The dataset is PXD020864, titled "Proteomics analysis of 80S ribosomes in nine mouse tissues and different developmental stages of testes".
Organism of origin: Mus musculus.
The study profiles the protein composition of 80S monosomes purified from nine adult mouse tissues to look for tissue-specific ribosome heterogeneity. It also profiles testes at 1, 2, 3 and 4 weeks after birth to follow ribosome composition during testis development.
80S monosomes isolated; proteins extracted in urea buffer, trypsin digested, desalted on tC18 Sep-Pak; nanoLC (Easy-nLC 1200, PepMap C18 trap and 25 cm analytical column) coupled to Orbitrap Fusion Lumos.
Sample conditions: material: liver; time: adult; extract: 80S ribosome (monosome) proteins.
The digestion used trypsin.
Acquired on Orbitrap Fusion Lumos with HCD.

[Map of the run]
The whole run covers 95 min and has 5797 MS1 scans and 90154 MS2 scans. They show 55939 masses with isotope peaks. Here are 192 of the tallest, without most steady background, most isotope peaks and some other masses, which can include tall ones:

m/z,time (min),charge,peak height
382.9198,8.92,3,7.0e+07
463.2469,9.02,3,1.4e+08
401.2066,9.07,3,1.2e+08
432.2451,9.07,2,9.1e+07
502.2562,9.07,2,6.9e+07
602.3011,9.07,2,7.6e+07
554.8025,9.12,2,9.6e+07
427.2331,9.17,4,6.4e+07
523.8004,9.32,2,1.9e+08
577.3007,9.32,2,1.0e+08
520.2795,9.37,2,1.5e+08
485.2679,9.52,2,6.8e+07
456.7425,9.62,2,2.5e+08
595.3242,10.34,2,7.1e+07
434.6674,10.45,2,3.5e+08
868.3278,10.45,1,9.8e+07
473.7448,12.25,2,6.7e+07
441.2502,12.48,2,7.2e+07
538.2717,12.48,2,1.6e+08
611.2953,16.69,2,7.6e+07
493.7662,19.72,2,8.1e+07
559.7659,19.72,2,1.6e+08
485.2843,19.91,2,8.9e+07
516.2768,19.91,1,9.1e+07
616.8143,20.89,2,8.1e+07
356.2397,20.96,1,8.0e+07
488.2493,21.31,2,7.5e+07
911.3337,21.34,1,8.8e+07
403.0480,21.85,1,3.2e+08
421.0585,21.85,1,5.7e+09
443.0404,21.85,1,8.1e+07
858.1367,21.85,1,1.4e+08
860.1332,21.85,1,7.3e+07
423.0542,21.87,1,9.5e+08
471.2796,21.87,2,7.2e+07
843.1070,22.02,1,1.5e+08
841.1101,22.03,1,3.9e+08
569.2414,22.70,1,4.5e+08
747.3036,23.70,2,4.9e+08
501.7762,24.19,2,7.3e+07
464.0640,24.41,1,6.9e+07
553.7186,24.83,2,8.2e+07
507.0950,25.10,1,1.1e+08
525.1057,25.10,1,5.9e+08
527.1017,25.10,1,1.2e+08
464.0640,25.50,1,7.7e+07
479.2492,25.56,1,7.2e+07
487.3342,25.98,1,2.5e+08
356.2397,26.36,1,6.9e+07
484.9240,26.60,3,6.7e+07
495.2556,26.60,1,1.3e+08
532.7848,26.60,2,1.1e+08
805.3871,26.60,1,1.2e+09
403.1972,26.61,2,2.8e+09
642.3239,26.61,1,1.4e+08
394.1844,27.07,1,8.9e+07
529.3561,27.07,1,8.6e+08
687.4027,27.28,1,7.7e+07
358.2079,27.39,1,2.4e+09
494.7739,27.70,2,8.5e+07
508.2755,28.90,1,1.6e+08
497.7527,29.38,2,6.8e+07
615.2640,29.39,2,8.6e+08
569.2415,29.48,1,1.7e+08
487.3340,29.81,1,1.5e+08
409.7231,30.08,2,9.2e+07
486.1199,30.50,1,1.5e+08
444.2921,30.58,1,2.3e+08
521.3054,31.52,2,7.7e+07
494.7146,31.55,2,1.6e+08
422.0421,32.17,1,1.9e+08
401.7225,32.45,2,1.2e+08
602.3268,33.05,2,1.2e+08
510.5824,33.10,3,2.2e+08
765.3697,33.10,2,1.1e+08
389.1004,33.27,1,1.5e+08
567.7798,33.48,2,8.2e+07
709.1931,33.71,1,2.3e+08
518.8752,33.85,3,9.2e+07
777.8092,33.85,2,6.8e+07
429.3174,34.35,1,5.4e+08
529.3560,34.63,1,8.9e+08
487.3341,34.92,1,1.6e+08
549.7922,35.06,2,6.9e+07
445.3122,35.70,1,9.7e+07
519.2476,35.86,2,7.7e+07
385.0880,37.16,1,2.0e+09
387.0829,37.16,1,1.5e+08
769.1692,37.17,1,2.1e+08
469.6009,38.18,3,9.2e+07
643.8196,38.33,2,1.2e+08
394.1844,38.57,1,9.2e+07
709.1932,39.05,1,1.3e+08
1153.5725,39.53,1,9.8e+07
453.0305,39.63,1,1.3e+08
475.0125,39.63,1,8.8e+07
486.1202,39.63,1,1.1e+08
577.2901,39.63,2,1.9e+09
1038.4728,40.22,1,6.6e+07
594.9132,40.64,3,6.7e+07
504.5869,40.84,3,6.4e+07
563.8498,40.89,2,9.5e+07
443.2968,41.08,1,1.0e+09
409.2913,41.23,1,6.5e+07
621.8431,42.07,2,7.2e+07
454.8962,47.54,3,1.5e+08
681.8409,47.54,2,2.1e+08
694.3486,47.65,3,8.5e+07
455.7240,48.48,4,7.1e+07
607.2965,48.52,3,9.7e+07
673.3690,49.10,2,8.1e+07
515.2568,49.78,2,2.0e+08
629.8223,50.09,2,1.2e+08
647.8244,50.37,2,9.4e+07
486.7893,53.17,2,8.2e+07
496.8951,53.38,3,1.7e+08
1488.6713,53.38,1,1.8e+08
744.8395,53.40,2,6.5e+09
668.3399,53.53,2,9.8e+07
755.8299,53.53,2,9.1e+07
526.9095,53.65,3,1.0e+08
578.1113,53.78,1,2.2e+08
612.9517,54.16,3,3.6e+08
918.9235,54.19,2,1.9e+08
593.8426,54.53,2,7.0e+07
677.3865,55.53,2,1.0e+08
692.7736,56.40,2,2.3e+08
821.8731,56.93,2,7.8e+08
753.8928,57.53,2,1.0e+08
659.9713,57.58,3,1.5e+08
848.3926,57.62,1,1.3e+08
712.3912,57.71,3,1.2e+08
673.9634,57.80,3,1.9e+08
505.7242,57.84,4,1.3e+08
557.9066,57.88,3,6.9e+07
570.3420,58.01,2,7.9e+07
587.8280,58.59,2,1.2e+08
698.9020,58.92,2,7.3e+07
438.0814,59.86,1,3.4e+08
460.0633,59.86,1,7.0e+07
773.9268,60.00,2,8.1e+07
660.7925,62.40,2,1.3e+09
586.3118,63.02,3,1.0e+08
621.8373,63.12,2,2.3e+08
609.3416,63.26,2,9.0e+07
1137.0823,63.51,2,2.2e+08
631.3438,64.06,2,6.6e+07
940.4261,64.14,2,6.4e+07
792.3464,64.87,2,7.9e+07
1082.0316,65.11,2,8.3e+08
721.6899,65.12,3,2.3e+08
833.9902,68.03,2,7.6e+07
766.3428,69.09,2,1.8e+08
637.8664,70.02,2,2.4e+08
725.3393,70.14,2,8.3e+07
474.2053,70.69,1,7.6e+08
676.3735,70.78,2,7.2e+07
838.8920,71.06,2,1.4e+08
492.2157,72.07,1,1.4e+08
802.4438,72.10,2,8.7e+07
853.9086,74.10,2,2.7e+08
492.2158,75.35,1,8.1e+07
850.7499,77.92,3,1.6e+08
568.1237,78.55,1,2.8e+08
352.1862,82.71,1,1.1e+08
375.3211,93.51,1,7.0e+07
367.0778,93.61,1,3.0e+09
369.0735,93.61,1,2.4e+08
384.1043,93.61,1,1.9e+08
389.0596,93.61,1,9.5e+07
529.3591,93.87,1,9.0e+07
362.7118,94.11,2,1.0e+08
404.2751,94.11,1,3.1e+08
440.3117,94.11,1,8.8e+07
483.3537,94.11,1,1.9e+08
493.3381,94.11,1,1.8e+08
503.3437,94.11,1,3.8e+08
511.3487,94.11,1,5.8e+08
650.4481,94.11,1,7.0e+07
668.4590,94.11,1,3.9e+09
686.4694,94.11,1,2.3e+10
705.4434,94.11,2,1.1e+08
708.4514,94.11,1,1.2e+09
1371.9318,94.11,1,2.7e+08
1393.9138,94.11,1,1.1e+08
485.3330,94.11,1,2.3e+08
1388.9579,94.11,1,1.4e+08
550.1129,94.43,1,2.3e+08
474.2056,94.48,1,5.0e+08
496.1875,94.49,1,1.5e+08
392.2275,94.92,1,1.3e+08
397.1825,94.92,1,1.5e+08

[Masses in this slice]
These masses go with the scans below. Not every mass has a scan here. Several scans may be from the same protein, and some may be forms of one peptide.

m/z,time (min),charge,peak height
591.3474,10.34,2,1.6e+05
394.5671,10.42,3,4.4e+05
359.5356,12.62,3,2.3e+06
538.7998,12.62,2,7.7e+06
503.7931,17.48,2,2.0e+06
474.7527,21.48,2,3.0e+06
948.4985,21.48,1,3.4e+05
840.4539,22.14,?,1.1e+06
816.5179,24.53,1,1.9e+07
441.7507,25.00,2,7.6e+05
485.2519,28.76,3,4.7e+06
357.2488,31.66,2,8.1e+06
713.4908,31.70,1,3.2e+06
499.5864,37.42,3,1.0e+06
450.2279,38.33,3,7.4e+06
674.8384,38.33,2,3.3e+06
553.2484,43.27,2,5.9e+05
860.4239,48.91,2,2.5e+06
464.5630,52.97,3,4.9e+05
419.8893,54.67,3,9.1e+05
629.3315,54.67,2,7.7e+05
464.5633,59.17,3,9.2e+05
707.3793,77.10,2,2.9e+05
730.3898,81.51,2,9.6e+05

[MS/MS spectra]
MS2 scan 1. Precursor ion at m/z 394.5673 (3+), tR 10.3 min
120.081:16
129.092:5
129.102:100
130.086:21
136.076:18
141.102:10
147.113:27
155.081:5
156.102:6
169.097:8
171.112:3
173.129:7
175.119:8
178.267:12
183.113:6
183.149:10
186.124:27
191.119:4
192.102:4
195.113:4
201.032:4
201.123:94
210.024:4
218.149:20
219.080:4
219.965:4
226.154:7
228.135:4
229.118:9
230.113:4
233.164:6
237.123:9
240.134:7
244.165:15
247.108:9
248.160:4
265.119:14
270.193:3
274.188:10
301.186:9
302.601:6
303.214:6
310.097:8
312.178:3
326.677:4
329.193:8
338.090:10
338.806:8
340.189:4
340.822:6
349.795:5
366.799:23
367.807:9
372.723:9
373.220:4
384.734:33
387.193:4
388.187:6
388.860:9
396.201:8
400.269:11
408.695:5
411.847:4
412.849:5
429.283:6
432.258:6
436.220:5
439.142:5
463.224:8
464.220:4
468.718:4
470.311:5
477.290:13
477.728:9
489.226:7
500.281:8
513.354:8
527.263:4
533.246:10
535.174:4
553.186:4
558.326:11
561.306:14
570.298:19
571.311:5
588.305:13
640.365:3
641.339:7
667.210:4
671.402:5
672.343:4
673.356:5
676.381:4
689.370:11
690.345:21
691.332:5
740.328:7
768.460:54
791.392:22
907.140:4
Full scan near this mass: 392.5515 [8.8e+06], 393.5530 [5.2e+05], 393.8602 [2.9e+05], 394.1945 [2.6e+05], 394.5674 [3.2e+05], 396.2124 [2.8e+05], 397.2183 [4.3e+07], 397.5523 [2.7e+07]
Peak annotations:
m/z 129.102: y1-H2O+
m/z 201.123: a2+
m/z 768.460: y7+
m/z 384.734: y7++
m/z 147.113: y1+
m/z 130.086: y1-NH3+
m/z 244.165: y2+
m/z 477.290: y9++
m/z 558.326: y5+
m/z 301.186: y3+
m/z 229.118: b2+
m/z 226.154: y2-H2O+
m/z 429.283: y4+
m/z 432.258: b8-H2O++
m/z 671.402: y6+
m/z 340.189: PIE internal
Peptide candidates:
1. DIGKPIEKGPK - 99%
Source protein: Endothelial differentiation-related factor 1 (Edf1, Q9JMG1)

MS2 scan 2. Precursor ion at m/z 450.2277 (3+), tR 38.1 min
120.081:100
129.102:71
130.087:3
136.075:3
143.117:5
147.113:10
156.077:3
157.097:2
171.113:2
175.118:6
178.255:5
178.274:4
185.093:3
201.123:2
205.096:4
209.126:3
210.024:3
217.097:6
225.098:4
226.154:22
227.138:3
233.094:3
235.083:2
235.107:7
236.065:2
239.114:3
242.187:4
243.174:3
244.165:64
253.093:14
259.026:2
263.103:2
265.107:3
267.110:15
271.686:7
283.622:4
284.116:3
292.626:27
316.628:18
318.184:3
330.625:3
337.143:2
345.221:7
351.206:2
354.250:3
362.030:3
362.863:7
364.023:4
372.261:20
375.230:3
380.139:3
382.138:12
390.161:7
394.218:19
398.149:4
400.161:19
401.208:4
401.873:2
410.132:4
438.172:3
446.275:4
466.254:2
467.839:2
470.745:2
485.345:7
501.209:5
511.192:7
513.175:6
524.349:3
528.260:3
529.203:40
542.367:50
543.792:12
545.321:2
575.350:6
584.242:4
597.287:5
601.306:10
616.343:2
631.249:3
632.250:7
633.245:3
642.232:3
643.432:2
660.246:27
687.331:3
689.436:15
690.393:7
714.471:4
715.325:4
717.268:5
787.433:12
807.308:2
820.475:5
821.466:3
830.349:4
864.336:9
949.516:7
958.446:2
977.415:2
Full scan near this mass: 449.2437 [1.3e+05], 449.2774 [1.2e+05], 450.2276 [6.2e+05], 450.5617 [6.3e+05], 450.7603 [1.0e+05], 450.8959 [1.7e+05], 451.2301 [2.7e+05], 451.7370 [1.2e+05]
Peak annotations:
m/z 120.081: imm F
m/z 129.102: y1-H2O+
m/z 244.165: y2+
m/z 542.367: y5+
m/z 529.203: b4+
m/z 660.246: b5+
m/z 226.154: y2-H2O+
m/z 372.261: y3+
m/z 400.161: b3+
m/z 689.436: y6+
m/z 267.110: HE internal
m/z 253.093: DH internal
m/z 382.138: DHE internal
m/z 543.792: y9++
m/z 601.306: y10++
m/z 147.113: y1+
m/z 864.336: b7+
m/z 362.863: y9+++
m/z 632.250: a5+
m/z 271.686: y5++
m/z 485.345: y4+
m/z 949.516: y8+
m/z 345.221: y6++
m/z 235.107: a2+
m/z 511.192: b4-H2O+
m/z 513.175: DHEM internal
m/z 143.117: GL-CO internal
m/z 820.475: y7+
m/z 501.209: a4+
m/z 225.098: DH-CO internal
m/z 398.149: HEM internal
m/z 242.187: LK internal
m/z 205.096: FG internal
m/z 401.208: y10+++
m/z 446.275: FGLK internal
m/z 227.138: y2-NH3+
m/z 239.114: HE-CO internal
m/z 354.250: y3-H2O+
m/z 130.087: y1-NH3+
m/z 380.139: HEM-H2O internal
m/z 330.625: b5++
m/z 265.107: b4++
m/z 642.232: b5-H2O+
m/z 243.174: y4++
m/z 318.184: FGL internal
m/z 466.254: y8-H2O++
m/z 807.308: b6+
m/z 171.113: GL internal
m/z 977.415: b8+
m/z 263.103: b2+
Peptide candidates:
1. FDHEMFGLKPK - 99%
Source protein: Flavin-containing monooxygenase 5 (Fmo5, P97872)

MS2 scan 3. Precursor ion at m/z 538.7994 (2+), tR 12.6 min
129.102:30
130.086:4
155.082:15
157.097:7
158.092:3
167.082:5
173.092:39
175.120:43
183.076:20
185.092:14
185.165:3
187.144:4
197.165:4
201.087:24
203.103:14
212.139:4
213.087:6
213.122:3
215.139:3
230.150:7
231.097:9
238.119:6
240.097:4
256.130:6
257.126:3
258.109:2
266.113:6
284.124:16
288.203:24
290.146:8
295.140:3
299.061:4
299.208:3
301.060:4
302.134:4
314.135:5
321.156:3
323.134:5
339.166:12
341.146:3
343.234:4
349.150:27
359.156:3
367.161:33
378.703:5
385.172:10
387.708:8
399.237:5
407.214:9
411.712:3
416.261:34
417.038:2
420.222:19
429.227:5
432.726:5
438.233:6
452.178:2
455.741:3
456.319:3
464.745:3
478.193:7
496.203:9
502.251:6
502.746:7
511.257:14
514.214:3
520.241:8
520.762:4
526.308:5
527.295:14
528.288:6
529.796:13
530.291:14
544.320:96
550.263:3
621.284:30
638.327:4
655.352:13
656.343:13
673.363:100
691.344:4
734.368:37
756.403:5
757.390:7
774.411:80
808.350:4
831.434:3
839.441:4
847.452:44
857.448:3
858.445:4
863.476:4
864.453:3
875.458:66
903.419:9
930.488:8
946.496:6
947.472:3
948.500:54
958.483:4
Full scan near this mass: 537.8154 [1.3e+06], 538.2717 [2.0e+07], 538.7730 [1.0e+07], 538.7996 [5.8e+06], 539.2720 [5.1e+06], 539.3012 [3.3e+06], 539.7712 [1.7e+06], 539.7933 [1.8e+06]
Peak annotations:
m/z 948.500: y8+
m/z 847.452: y7+
m/z 175.120: y1+
m/z 734.368: y6+
m/z 621.284: y5+
m/z 530.291: parent-NH3++
m/z 529.796: parent-H2O++
m/z 930.488: y8-H2O+
m/z 520.241: y4+
m/z 290.146: y2+
m/z 230.150: b2+
m/z 212.139: b2-H2O+
m/z 343.234: b3+
m/z 158.092: y1-NH3+
m/z 456.319: b4+
m/z 213.122: b2-NH3+
Peptide candidates:
1. KTILTTEDR - 99%
Source protein: Flavin-containing monooxygenase 5 (Fmo5, P97872)
Looks chimeric with: EATTEQQLR (2+), giving b2+ 201.087, y2+ 288.203, b3+ 302.134, y3+ 416.261, y4+ 544.320, y5+ 673.363, y6+ 774.411, y7+ 875.458, y8+ 946.496

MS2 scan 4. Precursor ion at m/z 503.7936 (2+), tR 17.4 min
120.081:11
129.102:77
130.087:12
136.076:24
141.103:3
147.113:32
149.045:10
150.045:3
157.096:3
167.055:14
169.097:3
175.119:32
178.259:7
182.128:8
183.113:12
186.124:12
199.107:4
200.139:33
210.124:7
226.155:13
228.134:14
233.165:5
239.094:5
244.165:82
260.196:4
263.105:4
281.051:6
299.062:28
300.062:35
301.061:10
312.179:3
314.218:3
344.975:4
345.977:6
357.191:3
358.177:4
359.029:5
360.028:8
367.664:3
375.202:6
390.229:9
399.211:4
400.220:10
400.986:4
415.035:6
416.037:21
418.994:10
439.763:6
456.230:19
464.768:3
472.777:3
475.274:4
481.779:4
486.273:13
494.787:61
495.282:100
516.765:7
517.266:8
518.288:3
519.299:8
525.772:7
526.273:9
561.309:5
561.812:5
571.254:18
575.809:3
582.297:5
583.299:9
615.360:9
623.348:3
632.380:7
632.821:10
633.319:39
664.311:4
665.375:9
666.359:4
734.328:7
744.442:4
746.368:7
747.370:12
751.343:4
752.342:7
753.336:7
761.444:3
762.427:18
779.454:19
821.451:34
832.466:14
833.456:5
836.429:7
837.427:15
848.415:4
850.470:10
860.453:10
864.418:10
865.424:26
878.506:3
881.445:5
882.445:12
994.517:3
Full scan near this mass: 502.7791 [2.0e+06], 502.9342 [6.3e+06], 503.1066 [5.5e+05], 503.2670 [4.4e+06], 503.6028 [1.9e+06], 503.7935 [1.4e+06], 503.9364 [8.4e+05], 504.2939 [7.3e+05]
Peak annotations:
m/z 495.282: parent-NH3++
m/z 494.787: parent-H2O++
m/z 200.139: a2+
m/z 175.119: y1+
m/z 779.454: y6+
m/z 762.427: y6-NH3+
m/z 228.134: b2+
m/z 832.466: b7+
m/z 120.081: imm F
m/z 390.229: y6++
m/z 615.360: y5-NH3+
m/z 519.299: y4+
m/z 210.124: b2-H2O+
m/z 632.380: y5+
m/z 439.763: y7++
m/z 375.202: b3+
m/z 358.177: b3-NH3+
m/z 357.191: b3-H2O+
m/z 761.444: y6-H2O+
Peptide candidates:
1. QVFLSTRR - 98%
Source protein: Flavin-containing monooxygenase 5 (Fmo5, P97872)

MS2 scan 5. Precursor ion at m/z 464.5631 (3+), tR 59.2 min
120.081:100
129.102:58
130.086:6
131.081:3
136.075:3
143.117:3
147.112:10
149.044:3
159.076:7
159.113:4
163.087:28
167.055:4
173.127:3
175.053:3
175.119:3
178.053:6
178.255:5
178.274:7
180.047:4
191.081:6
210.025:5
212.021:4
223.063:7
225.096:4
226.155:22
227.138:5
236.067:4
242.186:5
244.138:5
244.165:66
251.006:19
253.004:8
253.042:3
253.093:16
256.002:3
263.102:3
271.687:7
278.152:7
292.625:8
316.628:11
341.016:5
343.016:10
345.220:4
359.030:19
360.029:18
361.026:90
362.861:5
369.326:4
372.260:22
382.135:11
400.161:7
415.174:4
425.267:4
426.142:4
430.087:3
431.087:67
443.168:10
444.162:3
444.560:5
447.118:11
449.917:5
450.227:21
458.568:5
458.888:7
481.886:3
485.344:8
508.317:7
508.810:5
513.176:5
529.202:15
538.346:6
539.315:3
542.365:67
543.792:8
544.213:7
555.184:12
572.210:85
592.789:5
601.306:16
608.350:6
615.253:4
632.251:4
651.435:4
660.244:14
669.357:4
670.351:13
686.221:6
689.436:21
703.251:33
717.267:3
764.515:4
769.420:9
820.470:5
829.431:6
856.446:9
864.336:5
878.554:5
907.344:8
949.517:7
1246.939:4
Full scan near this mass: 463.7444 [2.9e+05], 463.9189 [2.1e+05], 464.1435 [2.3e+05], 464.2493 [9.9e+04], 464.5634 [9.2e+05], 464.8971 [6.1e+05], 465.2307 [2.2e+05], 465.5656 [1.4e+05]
Relative to scan 2, the neutral mass is about 43.01 Da heavier. The peaks in common include that scan's y5++, y6+, y6++, y7+, y8+, y9++, y9+++ and y10++. Moved by the same mass: that scan's b3+ to 443.168, b4+ to 572.210, b5+ to 703.251, b7+ to 907.344.
Peak annotations:
m/z 120.081: imm F
m/z 572.210: b4+
m/z 542.365: y5+
m/z 244.165: y2+
m/z 129.102: y1-H2O+
m/z 703.251: b5+
m/z 163.087: a1+
m/z 372.260: y3+
m/z 226.155: y2-H2O+
m/z 689.436: y6+
m/z 253.093: DH internal
m/z 601.306: y10++
m/z 382.135: DHE internal
m/z 147.112: y1+
m/z 443.168: b3+
m/z 907.344: b7+
m/z 485.344: y4+
m/z 543.792: y9++
m/z 458.888: parent-NH3+++
m/z 544.213: a4+
m/z 271.687: y5++
m/z 949.517: y8+
m/z 130.086: y1-NH3+
m/z 191.081: b1+
m/z 820.470: y7+
m/z 242.186: LK internal
m/z 592.789: y10-NH3++
m/z 513.176: DHEM internal
m/z 362.861: y9+++
m/z 227.138: y2-NH3+
m/z 415.174: a3+
m/z 345.220: y6++
Peptide candidates:
1. [Carbamyl]-FDHEMFGLKPK - 90%
Source protein: Flavin-containing monooxygenase 5 (Fmo5, P97872)

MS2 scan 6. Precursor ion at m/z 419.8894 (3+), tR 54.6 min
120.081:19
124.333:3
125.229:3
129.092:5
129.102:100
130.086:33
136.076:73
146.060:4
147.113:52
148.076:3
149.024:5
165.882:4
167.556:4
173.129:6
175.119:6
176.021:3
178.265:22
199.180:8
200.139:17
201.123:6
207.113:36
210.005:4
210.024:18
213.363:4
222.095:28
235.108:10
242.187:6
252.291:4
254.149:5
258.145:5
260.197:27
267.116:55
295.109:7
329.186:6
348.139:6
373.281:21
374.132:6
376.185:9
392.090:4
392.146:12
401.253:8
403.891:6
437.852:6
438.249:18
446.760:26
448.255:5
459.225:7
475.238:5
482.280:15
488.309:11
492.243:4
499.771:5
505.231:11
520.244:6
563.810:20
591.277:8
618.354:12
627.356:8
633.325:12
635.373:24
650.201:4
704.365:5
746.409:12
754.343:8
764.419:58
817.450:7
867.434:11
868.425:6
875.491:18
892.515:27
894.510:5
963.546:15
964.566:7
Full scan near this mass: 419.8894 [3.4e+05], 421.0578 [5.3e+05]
Peak annotations:
m/z 129.102: y1-H2O+
m/z 136.076: imm Y
m/z 764.419: y6+
m/z 267.116: a2+
m/z 147.113: y1+
m/z 207.113: YA-CO internal
m/z 130.086: y1-NH3+
m/z 892.515: y7+
m/z 260.197: y2+
m/z 446.760: y7++
m/z 635.373: y5+
m/z 373.281: y3+
m/z 563.810: y9++
m/z 120.081: imm F
m/z 875.491: y7-NH3+
m/z 438.249: y7-NH3++
m/z 200.139: AK internal
m/z 482.280: y8++
m/z 963.546: y8+
m/z 392.146: EFD internal
m/z 746.409: y6-H2O+
m/z 618.354: y5-NH3+
m/z 488.309: y4+
m/z 505.231: EFDL internal
m/z 235.108: YA internal
m/z 376.185: FDL internal
m/z 295.109: b2+
m/z 348.139: b3-H2O+
m/z 242.187: y2-H2O+
m/z 520.244: KEFD internal
m/z 374.132: EFD-H2O internal
m/z 258.145: KE internal
m/z 492.243: YAKE internal
Peptide candidates:
1. MYAKEFDLLK - 99%
Source protein: Flavin-containing monooxygenase 5 (Fmo5, P97872)

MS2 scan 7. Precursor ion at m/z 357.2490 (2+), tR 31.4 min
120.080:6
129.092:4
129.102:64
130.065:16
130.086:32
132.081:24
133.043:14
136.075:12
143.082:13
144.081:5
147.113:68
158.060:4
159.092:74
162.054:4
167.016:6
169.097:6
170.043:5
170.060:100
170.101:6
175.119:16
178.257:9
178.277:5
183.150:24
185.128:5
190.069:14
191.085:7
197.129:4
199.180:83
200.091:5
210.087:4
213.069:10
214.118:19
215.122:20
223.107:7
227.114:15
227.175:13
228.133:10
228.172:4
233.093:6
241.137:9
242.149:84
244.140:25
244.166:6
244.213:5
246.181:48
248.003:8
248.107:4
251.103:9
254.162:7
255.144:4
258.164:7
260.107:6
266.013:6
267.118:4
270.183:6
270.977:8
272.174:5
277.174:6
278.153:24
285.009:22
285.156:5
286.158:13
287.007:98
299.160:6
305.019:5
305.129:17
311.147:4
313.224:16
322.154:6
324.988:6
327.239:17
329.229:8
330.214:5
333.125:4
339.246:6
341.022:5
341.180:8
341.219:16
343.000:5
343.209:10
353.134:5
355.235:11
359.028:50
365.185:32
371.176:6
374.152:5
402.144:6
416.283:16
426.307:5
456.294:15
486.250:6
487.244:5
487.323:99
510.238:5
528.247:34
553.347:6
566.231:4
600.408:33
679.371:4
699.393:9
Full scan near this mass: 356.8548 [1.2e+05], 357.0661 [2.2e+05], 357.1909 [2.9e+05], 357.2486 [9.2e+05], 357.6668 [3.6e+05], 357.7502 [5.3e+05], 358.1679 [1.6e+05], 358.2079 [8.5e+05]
Peak annotations:
m/z 487.323: y5+
m/z 242.149: IAG internal
m/z 199.180: a2+
m/z 147.113: y1+
m/z 129.102: y1-H2O+
m/z 246.181: y2+
m/z 600.408: y6+
m/z 130.086: y1-NH3+
m/z 327.239: a4+
m/z 416.283: y4+
m/z 341.219: AGLV internal
m/z 227.175: b2+
m/z 355.235: b4+
m/z 270.183: GLV internal
m/z 244.166: y5++
m/z 228.172: y2-H2O+
Peptide candidates:
1. IIAGLVK - 95%
Source protein: Flavin-containing monooxygenase 5 (Fmo5, P97872)

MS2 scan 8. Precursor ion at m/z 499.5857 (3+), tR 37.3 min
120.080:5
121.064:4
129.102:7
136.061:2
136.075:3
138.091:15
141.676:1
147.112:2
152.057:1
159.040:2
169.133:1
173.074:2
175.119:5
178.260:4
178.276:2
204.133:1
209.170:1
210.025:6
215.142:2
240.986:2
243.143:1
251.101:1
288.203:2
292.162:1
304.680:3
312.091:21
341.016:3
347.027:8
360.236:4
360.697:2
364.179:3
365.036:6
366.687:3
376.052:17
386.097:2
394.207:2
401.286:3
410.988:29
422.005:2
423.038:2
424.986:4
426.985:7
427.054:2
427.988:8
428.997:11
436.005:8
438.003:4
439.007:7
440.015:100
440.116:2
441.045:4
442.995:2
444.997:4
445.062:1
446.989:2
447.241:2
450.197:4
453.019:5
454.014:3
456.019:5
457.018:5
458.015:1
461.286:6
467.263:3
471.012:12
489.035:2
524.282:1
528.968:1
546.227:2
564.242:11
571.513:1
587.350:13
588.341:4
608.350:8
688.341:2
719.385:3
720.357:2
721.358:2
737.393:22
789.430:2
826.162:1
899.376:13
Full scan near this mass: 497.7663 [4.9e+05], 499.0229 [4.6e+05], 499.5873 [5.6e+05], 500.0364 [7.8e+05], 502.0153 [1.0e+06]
Peak annotations:
m/z 737.393: y6+
m/z 564.242: b4+
m/z 608.350: y5+
m/z 461.286: y4+
m/z 175.119: y1+
m/z 120.080: imm F
m/z 360.236: y3+
m/z 450.197: b3+
m/z 588.341: y10++
m/z 136.075: imm Y
m/z 304.680: y5++
m/z 467.263: y8++
m/z 719.385: y6-H2O+
m/z 546.227: b4-H2O+
m/z 720.357: y6-NH3+
m/z 159.040: b1+
m/z 524.282: y9++
Peptide candidates:
1. [Carbamyl]-DYKNPVEFTGKR - 80%
2. DYK[Carbamyl]NPVEFTGKR - 5%
3. other - 15%
The fragments leave the site open.
Source protein: Flavin-containing monooxygenase 5 (Fmo5, P97872)

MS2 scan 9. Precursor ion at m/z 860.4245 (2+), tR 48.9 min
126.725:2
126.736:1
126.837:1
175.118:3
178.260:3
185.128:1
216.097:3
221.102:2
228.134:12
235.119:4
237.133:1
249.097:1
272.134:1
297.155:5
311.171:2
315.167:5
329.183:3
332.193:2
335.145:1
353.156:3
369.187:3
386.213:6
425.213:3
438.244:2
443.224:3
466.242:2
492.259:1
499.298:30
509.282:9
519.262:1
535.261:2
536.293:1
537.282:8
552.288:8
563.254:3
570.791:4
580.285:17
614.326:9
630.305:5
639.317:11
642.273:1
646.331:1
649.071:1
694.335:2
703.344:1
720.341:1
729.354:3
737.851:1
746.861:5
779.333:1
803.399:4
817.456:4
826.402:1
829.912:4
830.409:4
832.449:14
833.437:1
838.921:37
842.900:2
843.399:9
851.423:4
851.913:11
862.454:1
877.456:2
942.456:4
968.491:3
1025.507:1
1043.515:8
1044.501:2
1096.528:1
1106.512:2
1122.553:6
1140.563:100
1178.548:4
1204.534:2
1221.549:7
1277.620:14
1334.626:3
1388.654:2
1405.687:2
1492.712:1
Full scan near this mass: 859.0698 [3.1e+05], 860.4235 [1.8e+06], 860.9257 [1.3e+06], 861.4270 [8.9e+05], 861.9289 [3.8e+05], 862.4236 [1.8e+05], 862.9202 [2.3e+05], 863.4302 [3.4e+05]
Peak annotations:
m/z 1140.563: y10+
m/z 499.298: y4+
m/z 580.285: b5+
m/z 1277.620: y11+
m/z 228.134: b2+
m/z 851.913: parent-NH3++
m/z 639.317: y11++
m/z 843.399: y7+
m/z 614.326: y5+
m/z 552.288: a5+
m/z 1043.515: y9+
m/z 1221.549: b11+
m/z 386.213: y3+
m/z 1122.553: y10-H2O+
m/z 315.167: b3+
m/z 630.305: y11-H2O++
m/z 746.861: y13++
m/z 297.155: b3-H2O+
m/z 803.399: y14++
m/z 235.119: HP internal
m/z 570.791: y10++
m/z 851.423: parent-H2O++
m/z 942.456: y8+
m/z 563.254: b5-NH3+
m/z 175.118: y1+
m/z 353.156: SQH internal
m/z 369.187: y3-NH3+
m/z 1334.626: b12+
m/z 329.183: LSQ internal
m/z 443.224: b4+
m/z 425.213: b4-H2O+
m/z 729.354: y6+
m/z 216.097: SQ internal
m/z 1204.534: b11-NH3+
m/z 1106.512: b10+
m/z 877.456: b8+
m/z 1405.687: y12+
m/z 466.242: LSQH internal
m/z 311.171: LSQ-H2O internal
m/z 694.335: y12-H2O++
m/z 1388.654: y12-NH3+
m/z 1492.712: y13+
m/z 737.851: y13-H2O++
m/z 642.273: PTVNDD internal
m/z 1025.507: y9-H2O+
m/z 703.344: y12++
m/z 335.145: SQH-H2O internal
m/z 272.134: y2-NH3+
Peptide candidates:
1. [Carbamyl]-ALSQHPTVNDDLPNR - 85%
2. other - 15%
Source protein: Flavin-containing monooxygenase 5 (Fmo5, P97872)

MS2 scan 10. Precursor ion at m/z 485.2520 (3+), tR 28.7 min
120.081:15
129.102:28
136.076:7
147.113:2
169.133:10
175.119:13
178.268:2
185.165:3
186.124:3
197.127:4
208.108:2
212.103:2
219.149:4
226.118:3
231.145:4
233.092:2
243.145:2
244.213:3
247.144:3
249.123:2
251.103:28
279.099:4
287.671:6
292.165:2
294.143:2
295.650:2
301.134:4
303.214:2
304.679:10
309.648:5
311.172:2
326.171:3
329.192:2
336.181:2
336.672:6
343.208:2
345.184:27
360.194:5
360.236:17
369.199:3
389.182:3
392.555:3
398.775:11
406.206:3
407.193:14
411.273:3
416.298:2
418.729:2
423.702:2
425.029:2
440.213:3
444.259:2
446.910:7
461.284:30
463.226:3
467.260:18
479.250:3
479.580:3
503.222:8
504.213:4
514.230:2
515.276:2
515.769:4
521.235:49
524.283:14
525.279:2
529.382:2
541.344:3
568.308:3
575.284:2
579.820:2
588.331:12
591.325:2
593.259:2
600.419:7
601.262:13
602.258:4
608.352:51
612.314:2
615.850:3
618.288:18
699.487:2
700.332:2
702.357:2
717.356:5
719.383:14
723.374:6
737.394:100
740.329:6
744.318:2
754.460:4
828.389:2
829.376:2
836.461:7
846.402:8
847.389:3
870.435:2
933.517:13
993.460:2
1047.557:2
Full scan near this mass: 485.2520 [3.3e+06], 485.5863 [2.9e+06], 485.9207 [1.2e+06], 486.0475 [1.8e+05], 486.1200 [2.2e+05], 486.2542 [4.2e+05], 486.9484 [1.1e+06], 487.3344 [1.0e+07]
Peak annotations:
m/z 737.394: y6+
m/z 608.352: y5+
m/z 521.235: b4+
m/z 461.284: y4+
m/z 251.103: a2+
m/z 467.260: y8++
m/z 618.288: b5+
m/z 360.236: y3+
m/z 120.081: imm F
m/z 719.383: y6-H2O+
m/z 407.193: b3+
m/z 524.283: y9++
m/z 601.262: b5-NH3+
m/z 175.119: y1+
m/z 933.517: y8+
m/z 588.331: y10++
m/z 304.679: y5++
m/z 169.133: PV-CO internal
m/z 503.222: b4-H2O+
m/z 846.402: b7+
m/z 136.076: imm Y
m/z 446.910: y11+++
m/z 836.461: y7+
m/z 360.194: y6-H2O++
m/z 717.356: b6+
m/z 309.648: b5++
m/z 301.134: b5-NH3++
m/z 231.145: y4++
m/z 515.769: y9-NH3++
m/z 279.099: b2+
m/z 197.127: PV internal
m/z 504.213: b4-NH3+
m/z 479.580: parent-NH3+++
m/z 406.206: YKN internal
m/z 389.182: b3-H2O+
m/z 186.124: GK internal
m/z 392.555: y10+++
m/z 326.171: PVE internal
m/z 369.199: y6++
m/z 479.250: parent-H2O+++
m/z 249.123: FT internal
m/z 311.172: NPV internal
m/z 700.332: b6-NH3+
m/z 343.208: y3-NH3+
m/z 303.214: y2+
m/z 1047.557: y9+
m/z 579.820: y10-NH3++
m/z 515.276: y9-H2O++
m/z 292.165: YK internal
m/z 212.103: NP internal
m/z 591.325: y5-NH3+
m/z 829.376: b7-NH3+
m/z 243.145: KN internal
m/z 444.259: y4-NH3+
m/z 423.702: b7++
m/z 993.460: b8+
m/z 828.389: b7-H2O+
Peptide candidates:
1. DYKNPVEFTGKR - 99%
Source protein: Flavin-containing monooxygenase 5 (Fmo5, P97872)
Looks chimeric with: GDPVAILKR (2+), giving y3+ 416.298, b5+ 440.213, y4+ 529.382, y5+ 600.419, y6+ 699.487

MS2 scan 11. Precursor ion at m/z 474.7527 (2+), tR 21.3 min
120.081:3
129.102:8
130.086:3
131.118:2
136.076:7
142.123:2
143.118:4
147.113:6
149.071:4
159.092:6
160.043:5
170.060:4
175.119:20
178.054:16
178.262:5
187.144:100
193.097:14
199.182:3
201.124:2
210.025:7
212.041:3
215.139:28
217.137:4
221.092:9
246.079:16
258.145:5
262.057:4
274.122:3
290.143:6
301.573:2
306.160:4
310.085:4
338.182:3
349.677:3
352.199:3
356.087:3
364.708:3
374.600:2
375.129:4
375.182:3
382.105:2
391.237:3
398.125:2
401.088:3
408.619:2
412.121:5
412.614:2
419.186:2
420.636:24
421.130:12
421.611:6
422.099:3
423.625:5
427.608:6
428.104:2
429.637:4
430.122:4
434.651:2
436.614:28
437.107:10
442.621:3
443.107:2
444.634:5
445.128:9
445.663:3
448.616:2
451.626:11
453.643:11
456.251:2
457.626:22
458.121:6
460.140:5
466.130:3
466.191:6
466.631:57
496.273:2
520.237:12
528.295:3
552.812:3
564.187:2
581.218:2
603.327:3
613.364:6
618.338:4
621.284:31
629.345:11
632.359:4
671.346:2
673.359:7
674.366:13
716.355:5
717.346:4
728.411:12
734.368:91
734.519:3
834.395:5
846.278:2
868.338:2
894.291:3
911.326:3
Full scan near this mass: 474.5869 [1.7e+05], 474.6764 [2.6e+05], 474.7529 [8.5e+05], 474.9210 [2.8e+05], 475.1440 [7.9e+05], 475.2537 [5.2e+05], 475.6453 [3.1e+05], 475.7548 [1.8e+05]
Against scan 3, this peptide measures about 128.09 Da lighter. Recurring here: that scan's y1+, y2+, y4+, y5+ and y6+. Shifted by that mass: scan 3's b3+ to 215.139 (b2+ here).
Peak annotations:
m/z 187.144: a2+
m/z 734.368: y6+
m/z 621.284: y5+
m/z 215.139: b2+
m/z 175.119: y1+
m/z 520.237: y4+
m/z 290.143: y2+
m/z 716.355: y6-H2O+
m/z 717.346: y6-NH3+
m/z 419.186: y3+
Peptide candidates:
1. TILTTEDR - 99%
Source protein: Flavin-containing monooxygenase 5 (Fmo5, P97872)

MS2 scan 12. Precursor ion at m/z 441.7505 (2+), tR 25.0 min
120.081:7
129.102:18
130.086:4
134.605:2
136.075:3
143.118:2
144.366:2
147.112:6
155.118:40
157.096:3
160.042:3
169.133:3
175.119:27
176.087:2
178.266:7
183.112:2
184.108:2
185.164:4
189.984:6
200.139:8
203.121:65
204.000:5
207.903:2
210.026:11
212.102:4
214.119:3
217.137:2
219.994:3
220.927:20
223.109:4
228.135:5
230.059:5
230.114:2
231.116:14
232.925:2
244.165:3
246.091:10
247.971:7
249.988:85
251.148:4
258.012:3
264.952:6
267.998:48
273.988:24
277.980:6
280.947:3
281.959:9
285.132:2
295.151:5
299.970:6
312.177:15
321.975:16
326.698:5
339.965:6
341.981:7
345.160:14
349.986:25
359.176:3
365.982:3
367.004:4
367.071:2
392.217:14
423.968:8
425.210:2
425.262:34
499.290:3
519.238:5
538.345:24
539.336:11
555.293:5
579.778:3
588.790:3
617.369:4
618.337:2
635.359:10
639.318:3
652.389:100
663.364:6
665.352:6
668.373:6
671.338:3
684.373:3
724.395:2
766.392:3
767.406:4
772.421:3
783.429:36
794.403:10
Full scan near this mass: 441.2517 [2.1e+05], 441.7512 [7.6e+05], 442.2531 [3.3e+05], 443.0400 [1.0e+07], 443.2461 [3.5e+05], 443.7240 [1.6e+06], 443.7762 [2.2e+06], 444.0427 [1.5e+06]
Peak annotations:
m/z 652.389: y5+
m/z 203.121: a2+
m/z 783.429: y6+
m/z 425.262: y3+
m/z 175.119: y1+
m/z 538.345: y4+
m/z 312.177: y2+
m/z 345.160: b3+
m/z 392.217: y6++
m/z 231.116: b2+
m/z 635.359: y5-NH3+
m/z 295.151: y2-NH3+
m/z 326.698: y5++
m/z 359.176: MNI internal
Peptide candidates:
1. VMNILHR - 99%
Source protein: NADH-ubiquinone oxidoreductase 75 kDa subunit, mitochondrial (Ndufs1, Q91VD9)

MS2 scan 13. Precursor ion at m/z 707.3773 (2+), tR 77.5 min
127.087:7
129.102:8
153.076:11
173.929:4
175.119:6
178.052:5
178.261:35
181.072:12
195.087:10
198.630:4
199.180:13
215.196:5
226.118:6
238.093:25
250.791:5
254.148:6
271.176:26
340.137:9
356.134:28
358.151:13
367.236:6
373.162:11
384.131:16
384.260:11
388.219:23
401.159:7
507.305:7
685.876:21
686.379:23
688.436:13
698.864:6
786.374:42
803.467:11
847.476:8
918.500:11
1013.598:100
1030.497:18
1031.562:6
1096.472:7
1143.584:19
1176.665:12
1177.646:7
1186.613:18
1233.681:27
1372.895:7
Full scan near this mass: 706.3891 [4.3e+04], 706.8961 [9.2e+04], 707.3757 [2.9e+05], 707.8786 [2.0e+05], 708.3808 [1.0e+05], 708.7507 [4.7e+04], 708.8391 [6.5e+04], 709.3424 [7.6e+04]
Peak annotations:
m/z 1013.598: y9+
m/z 1233.681: y11+
m/z 238.093: b2+
m/z 688.436: y6+
m/z 1176.665: y10+
m/z 181.072: b1+
m/z 803.467: y7+
m/z 153.076: a1+
m/z 373.162: a3+
m/z 401.159: b3+
m/z 507.305: y9++
m/z 175.119: y1+
m/z 698.864: parent-NH3++
Peptide candidates:
1. [Carbamyl]-HGYPIDLLLSSR - 90%
Source protein: Flavin-containing monooxygenase 5 (Fmo5, P97872)

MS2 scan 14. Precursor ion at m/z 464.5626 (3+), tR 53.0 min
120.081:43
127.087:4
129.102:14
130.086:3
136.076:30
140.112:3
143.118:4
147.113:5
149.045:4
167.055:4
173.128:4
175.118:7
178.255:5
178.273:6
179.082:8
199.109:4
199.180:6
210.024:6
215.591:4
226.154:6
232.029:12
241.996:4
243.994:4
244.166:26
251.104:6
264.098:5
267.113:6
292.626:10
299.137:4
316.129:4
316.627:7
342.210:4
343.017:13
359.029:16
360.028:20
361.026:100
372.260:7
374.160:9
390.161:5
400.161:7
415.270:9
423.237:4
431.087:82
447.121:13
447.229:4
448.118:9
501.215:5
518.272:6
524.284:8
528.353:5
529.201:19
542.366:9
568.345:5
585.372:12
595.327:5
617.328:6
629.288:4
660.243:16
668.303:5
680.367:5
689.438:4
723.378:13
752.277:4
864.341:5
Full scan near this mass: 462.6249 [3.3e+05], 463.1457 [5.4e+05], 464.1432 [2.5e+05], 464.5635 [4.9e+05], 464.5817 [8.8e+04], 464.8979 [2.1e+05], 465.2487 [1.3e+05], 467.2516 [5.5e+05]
Against scan 2, the neutral mass is about 43.00 Da heavier. Recurring here: that scan's b3+, b4+, b5+, b7+, y1+ and y2+. Moved by the same mass: that scan's y3+ to 415.270, y4+ to 528.353, y5+ to 585.372.
Peak annotations:
m/z 120.081: imm F
m/z 244.166: y2+
m/z 529.201: b4+
m/z 660.243: b5+
m/z 129.102: y1-H2O+
m/z 585.372: y5+
m/z 415.270: y3+
m/z 400.161: b3+
m/z 226.154: y2-H2O+
m/z 147.113: y1+
m/z 528.353: y4+
m/z 568.345: y5-NH3+
m/z 864.341: b7+
m/z 130.086: y1-NH3+
Peptide candidates:
1. FDHEMFGLK[Carbamyl]PK - 90%
Source protein: Flavin-containing monooxygenase 5 (Fmo5, P97872)

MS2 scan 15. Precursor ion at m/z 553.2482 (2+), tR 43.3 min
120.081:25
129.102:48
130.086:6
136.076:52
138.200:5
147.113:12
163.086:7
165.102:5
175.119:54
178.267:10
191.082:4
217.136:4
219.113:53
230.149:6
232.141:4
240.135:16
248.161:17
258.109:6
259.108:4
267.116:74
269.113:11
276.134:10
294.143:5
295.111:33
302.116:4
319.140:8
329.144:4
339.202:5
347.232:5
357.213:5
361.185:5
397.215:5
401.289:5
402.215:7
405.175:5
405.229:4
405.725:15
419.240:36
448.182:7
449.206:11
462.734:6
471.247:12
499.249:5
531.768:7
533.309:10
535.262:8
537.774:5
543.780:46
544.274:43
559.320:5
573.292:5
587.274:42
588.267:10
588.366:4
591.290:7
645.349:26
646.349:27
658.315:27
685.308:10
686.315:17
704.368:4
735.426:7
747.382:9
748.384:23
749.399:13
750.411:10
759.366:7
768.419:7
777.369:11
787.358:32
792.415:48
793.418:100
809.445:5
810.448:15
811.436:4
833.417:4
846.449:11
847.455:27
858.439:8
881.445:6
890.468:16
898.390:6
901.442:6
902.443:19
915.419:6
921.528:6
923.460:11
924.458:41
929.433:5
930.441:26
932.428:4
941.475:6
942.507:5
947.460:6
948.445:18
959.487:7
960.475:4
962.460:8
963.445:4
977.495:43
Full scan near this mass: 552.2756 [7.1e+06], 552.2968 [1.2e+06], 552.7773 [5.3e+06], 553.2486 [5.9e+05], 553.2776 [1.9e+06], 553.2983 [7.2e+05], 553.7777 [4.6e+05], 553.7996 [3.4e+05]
Peak annotations:
m/z 175.119: y1+
m/z 587.274: y5+
m/z 787.358: y7+
m/z 658.315: y6+
m/z 120.081: imm F
m/z 449.206: y8-H2O++
m/z 319.140: b2+
m/z 163.086: a1+
m/z 448.182: b3+
m/z 915.419: y8+
m/z 898.390: y8-NH3+
m/z 294.143: y5++
m/z 361.185: y3+
m/z 232.141: y2+
m/z 191.082: b1+
m/z 302.116: b2-NH3+
Peptide candidates:
1. [Carbamyl]-FQEAPEEGR - 90%
Source protein: Flavin-containing monooxygenase 5 (Fmo5, P97872)

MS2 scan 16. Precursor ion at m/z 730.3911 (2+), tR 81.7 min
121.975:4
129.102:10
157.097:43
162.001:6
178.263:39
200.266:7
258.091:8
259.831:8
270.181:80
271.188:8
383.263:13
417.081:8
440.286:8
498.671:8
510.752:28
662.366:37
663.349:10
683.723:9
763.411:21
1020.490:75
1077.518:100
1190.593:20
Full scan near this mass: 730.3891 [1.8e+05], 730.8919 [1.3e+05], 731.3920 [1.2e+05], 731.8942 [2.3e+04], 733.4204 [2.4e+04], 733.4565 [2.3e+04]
Peak annotations:
m/z 1077.518: y9+
m/z 270.181: b2+
m/z 1020.490: y8+
m/z 157.097: b1+
m/z 662.366: y5+
m/z 510.752: y8++
m/z 763.411: y6+
m/z 1190.593: y10+
m/z 383.263: b3+
m/z 129.102: a1+
m/z 258.091: PC[Carbamidomethyl] internal
m/z 440.286: b4+
Peptide candidates:
1. [Carbamyl]-LLLGPC[Carbamidomethyl]TPVQYR - 90%
Source protein: Flavin-containing monooxygenase 5 (Fmo5, P97872)

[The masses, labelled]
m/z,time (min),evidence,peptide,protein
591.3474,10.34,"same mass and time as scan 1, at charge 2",DIGKPIEKGPK,Edf1
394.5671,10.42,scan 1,DIGKPIEKGPK,Edf1
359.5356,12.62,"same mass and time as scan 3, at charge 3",KTILTTEDR,Fmo5
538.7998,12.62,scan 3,KTILTTEDR,Fmo5
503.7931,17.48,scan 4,QVFLSTRR,Fmo5
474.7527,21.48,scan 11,TILTTEDR,Fmo5
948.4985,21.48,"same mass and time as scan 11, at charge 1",TILTTEDR,Fmo5
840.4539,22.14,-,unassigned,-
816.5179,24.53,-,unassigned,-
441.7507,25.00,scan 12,VMNILHR,Ndufs1
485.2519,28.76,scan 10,DYKNPVEFTGKR,Fmo5
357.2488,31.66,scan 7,IIAGLVK,Fmo5
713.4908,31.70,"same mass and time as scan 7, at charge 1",IIAGLVK,Fmo5
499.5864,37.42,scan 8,[Carbamyl]-DYKNPVEFTGKR (site uncertain),Fmo5
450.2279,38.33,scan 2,FDHEMFGLKPK,Fmo5
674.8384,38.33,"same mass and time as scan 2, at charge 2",FDHEMFGLKPK,Fmo5
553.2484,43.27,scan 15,[Carbamyl]-FQEAPEEGR,Fmo5
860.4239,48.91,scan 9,[Carbamyl]-ALSQHPTVNDDLPNR,Fmo5
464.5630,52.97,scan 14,FDHEMFGLK[Carbamyl]PK,Fmo5
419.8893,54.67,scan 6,MYAKEFDLLK,Fmo5
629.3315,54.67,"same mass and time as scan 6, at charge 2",MYAKEFDLLK,Fmo5
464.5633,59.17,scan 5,[Carbamyl]-FDHEMFGLKPK,Fmo5
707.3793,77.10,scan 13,[Carbamyl]-HGYPIDLLLSSR,Fmo5
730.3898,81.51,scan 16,[Carbamyl]-LLLGPC[Carbamidomethyl]TPVQYR,Fmo5

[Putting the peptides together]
- Scans 2, 3, 4, 5, 6, 7, 8, 9, 10, 11, 13, 14, 15 and 16: 11 peptides of Flavin-containing monooxygenase 5 (Fmo5, P97872). These scans cover residues 44-52, 94-103, 176-187, 210-217, 228-239, 265-275, 278-299, 463-474 and 486-494 of its 533 residues.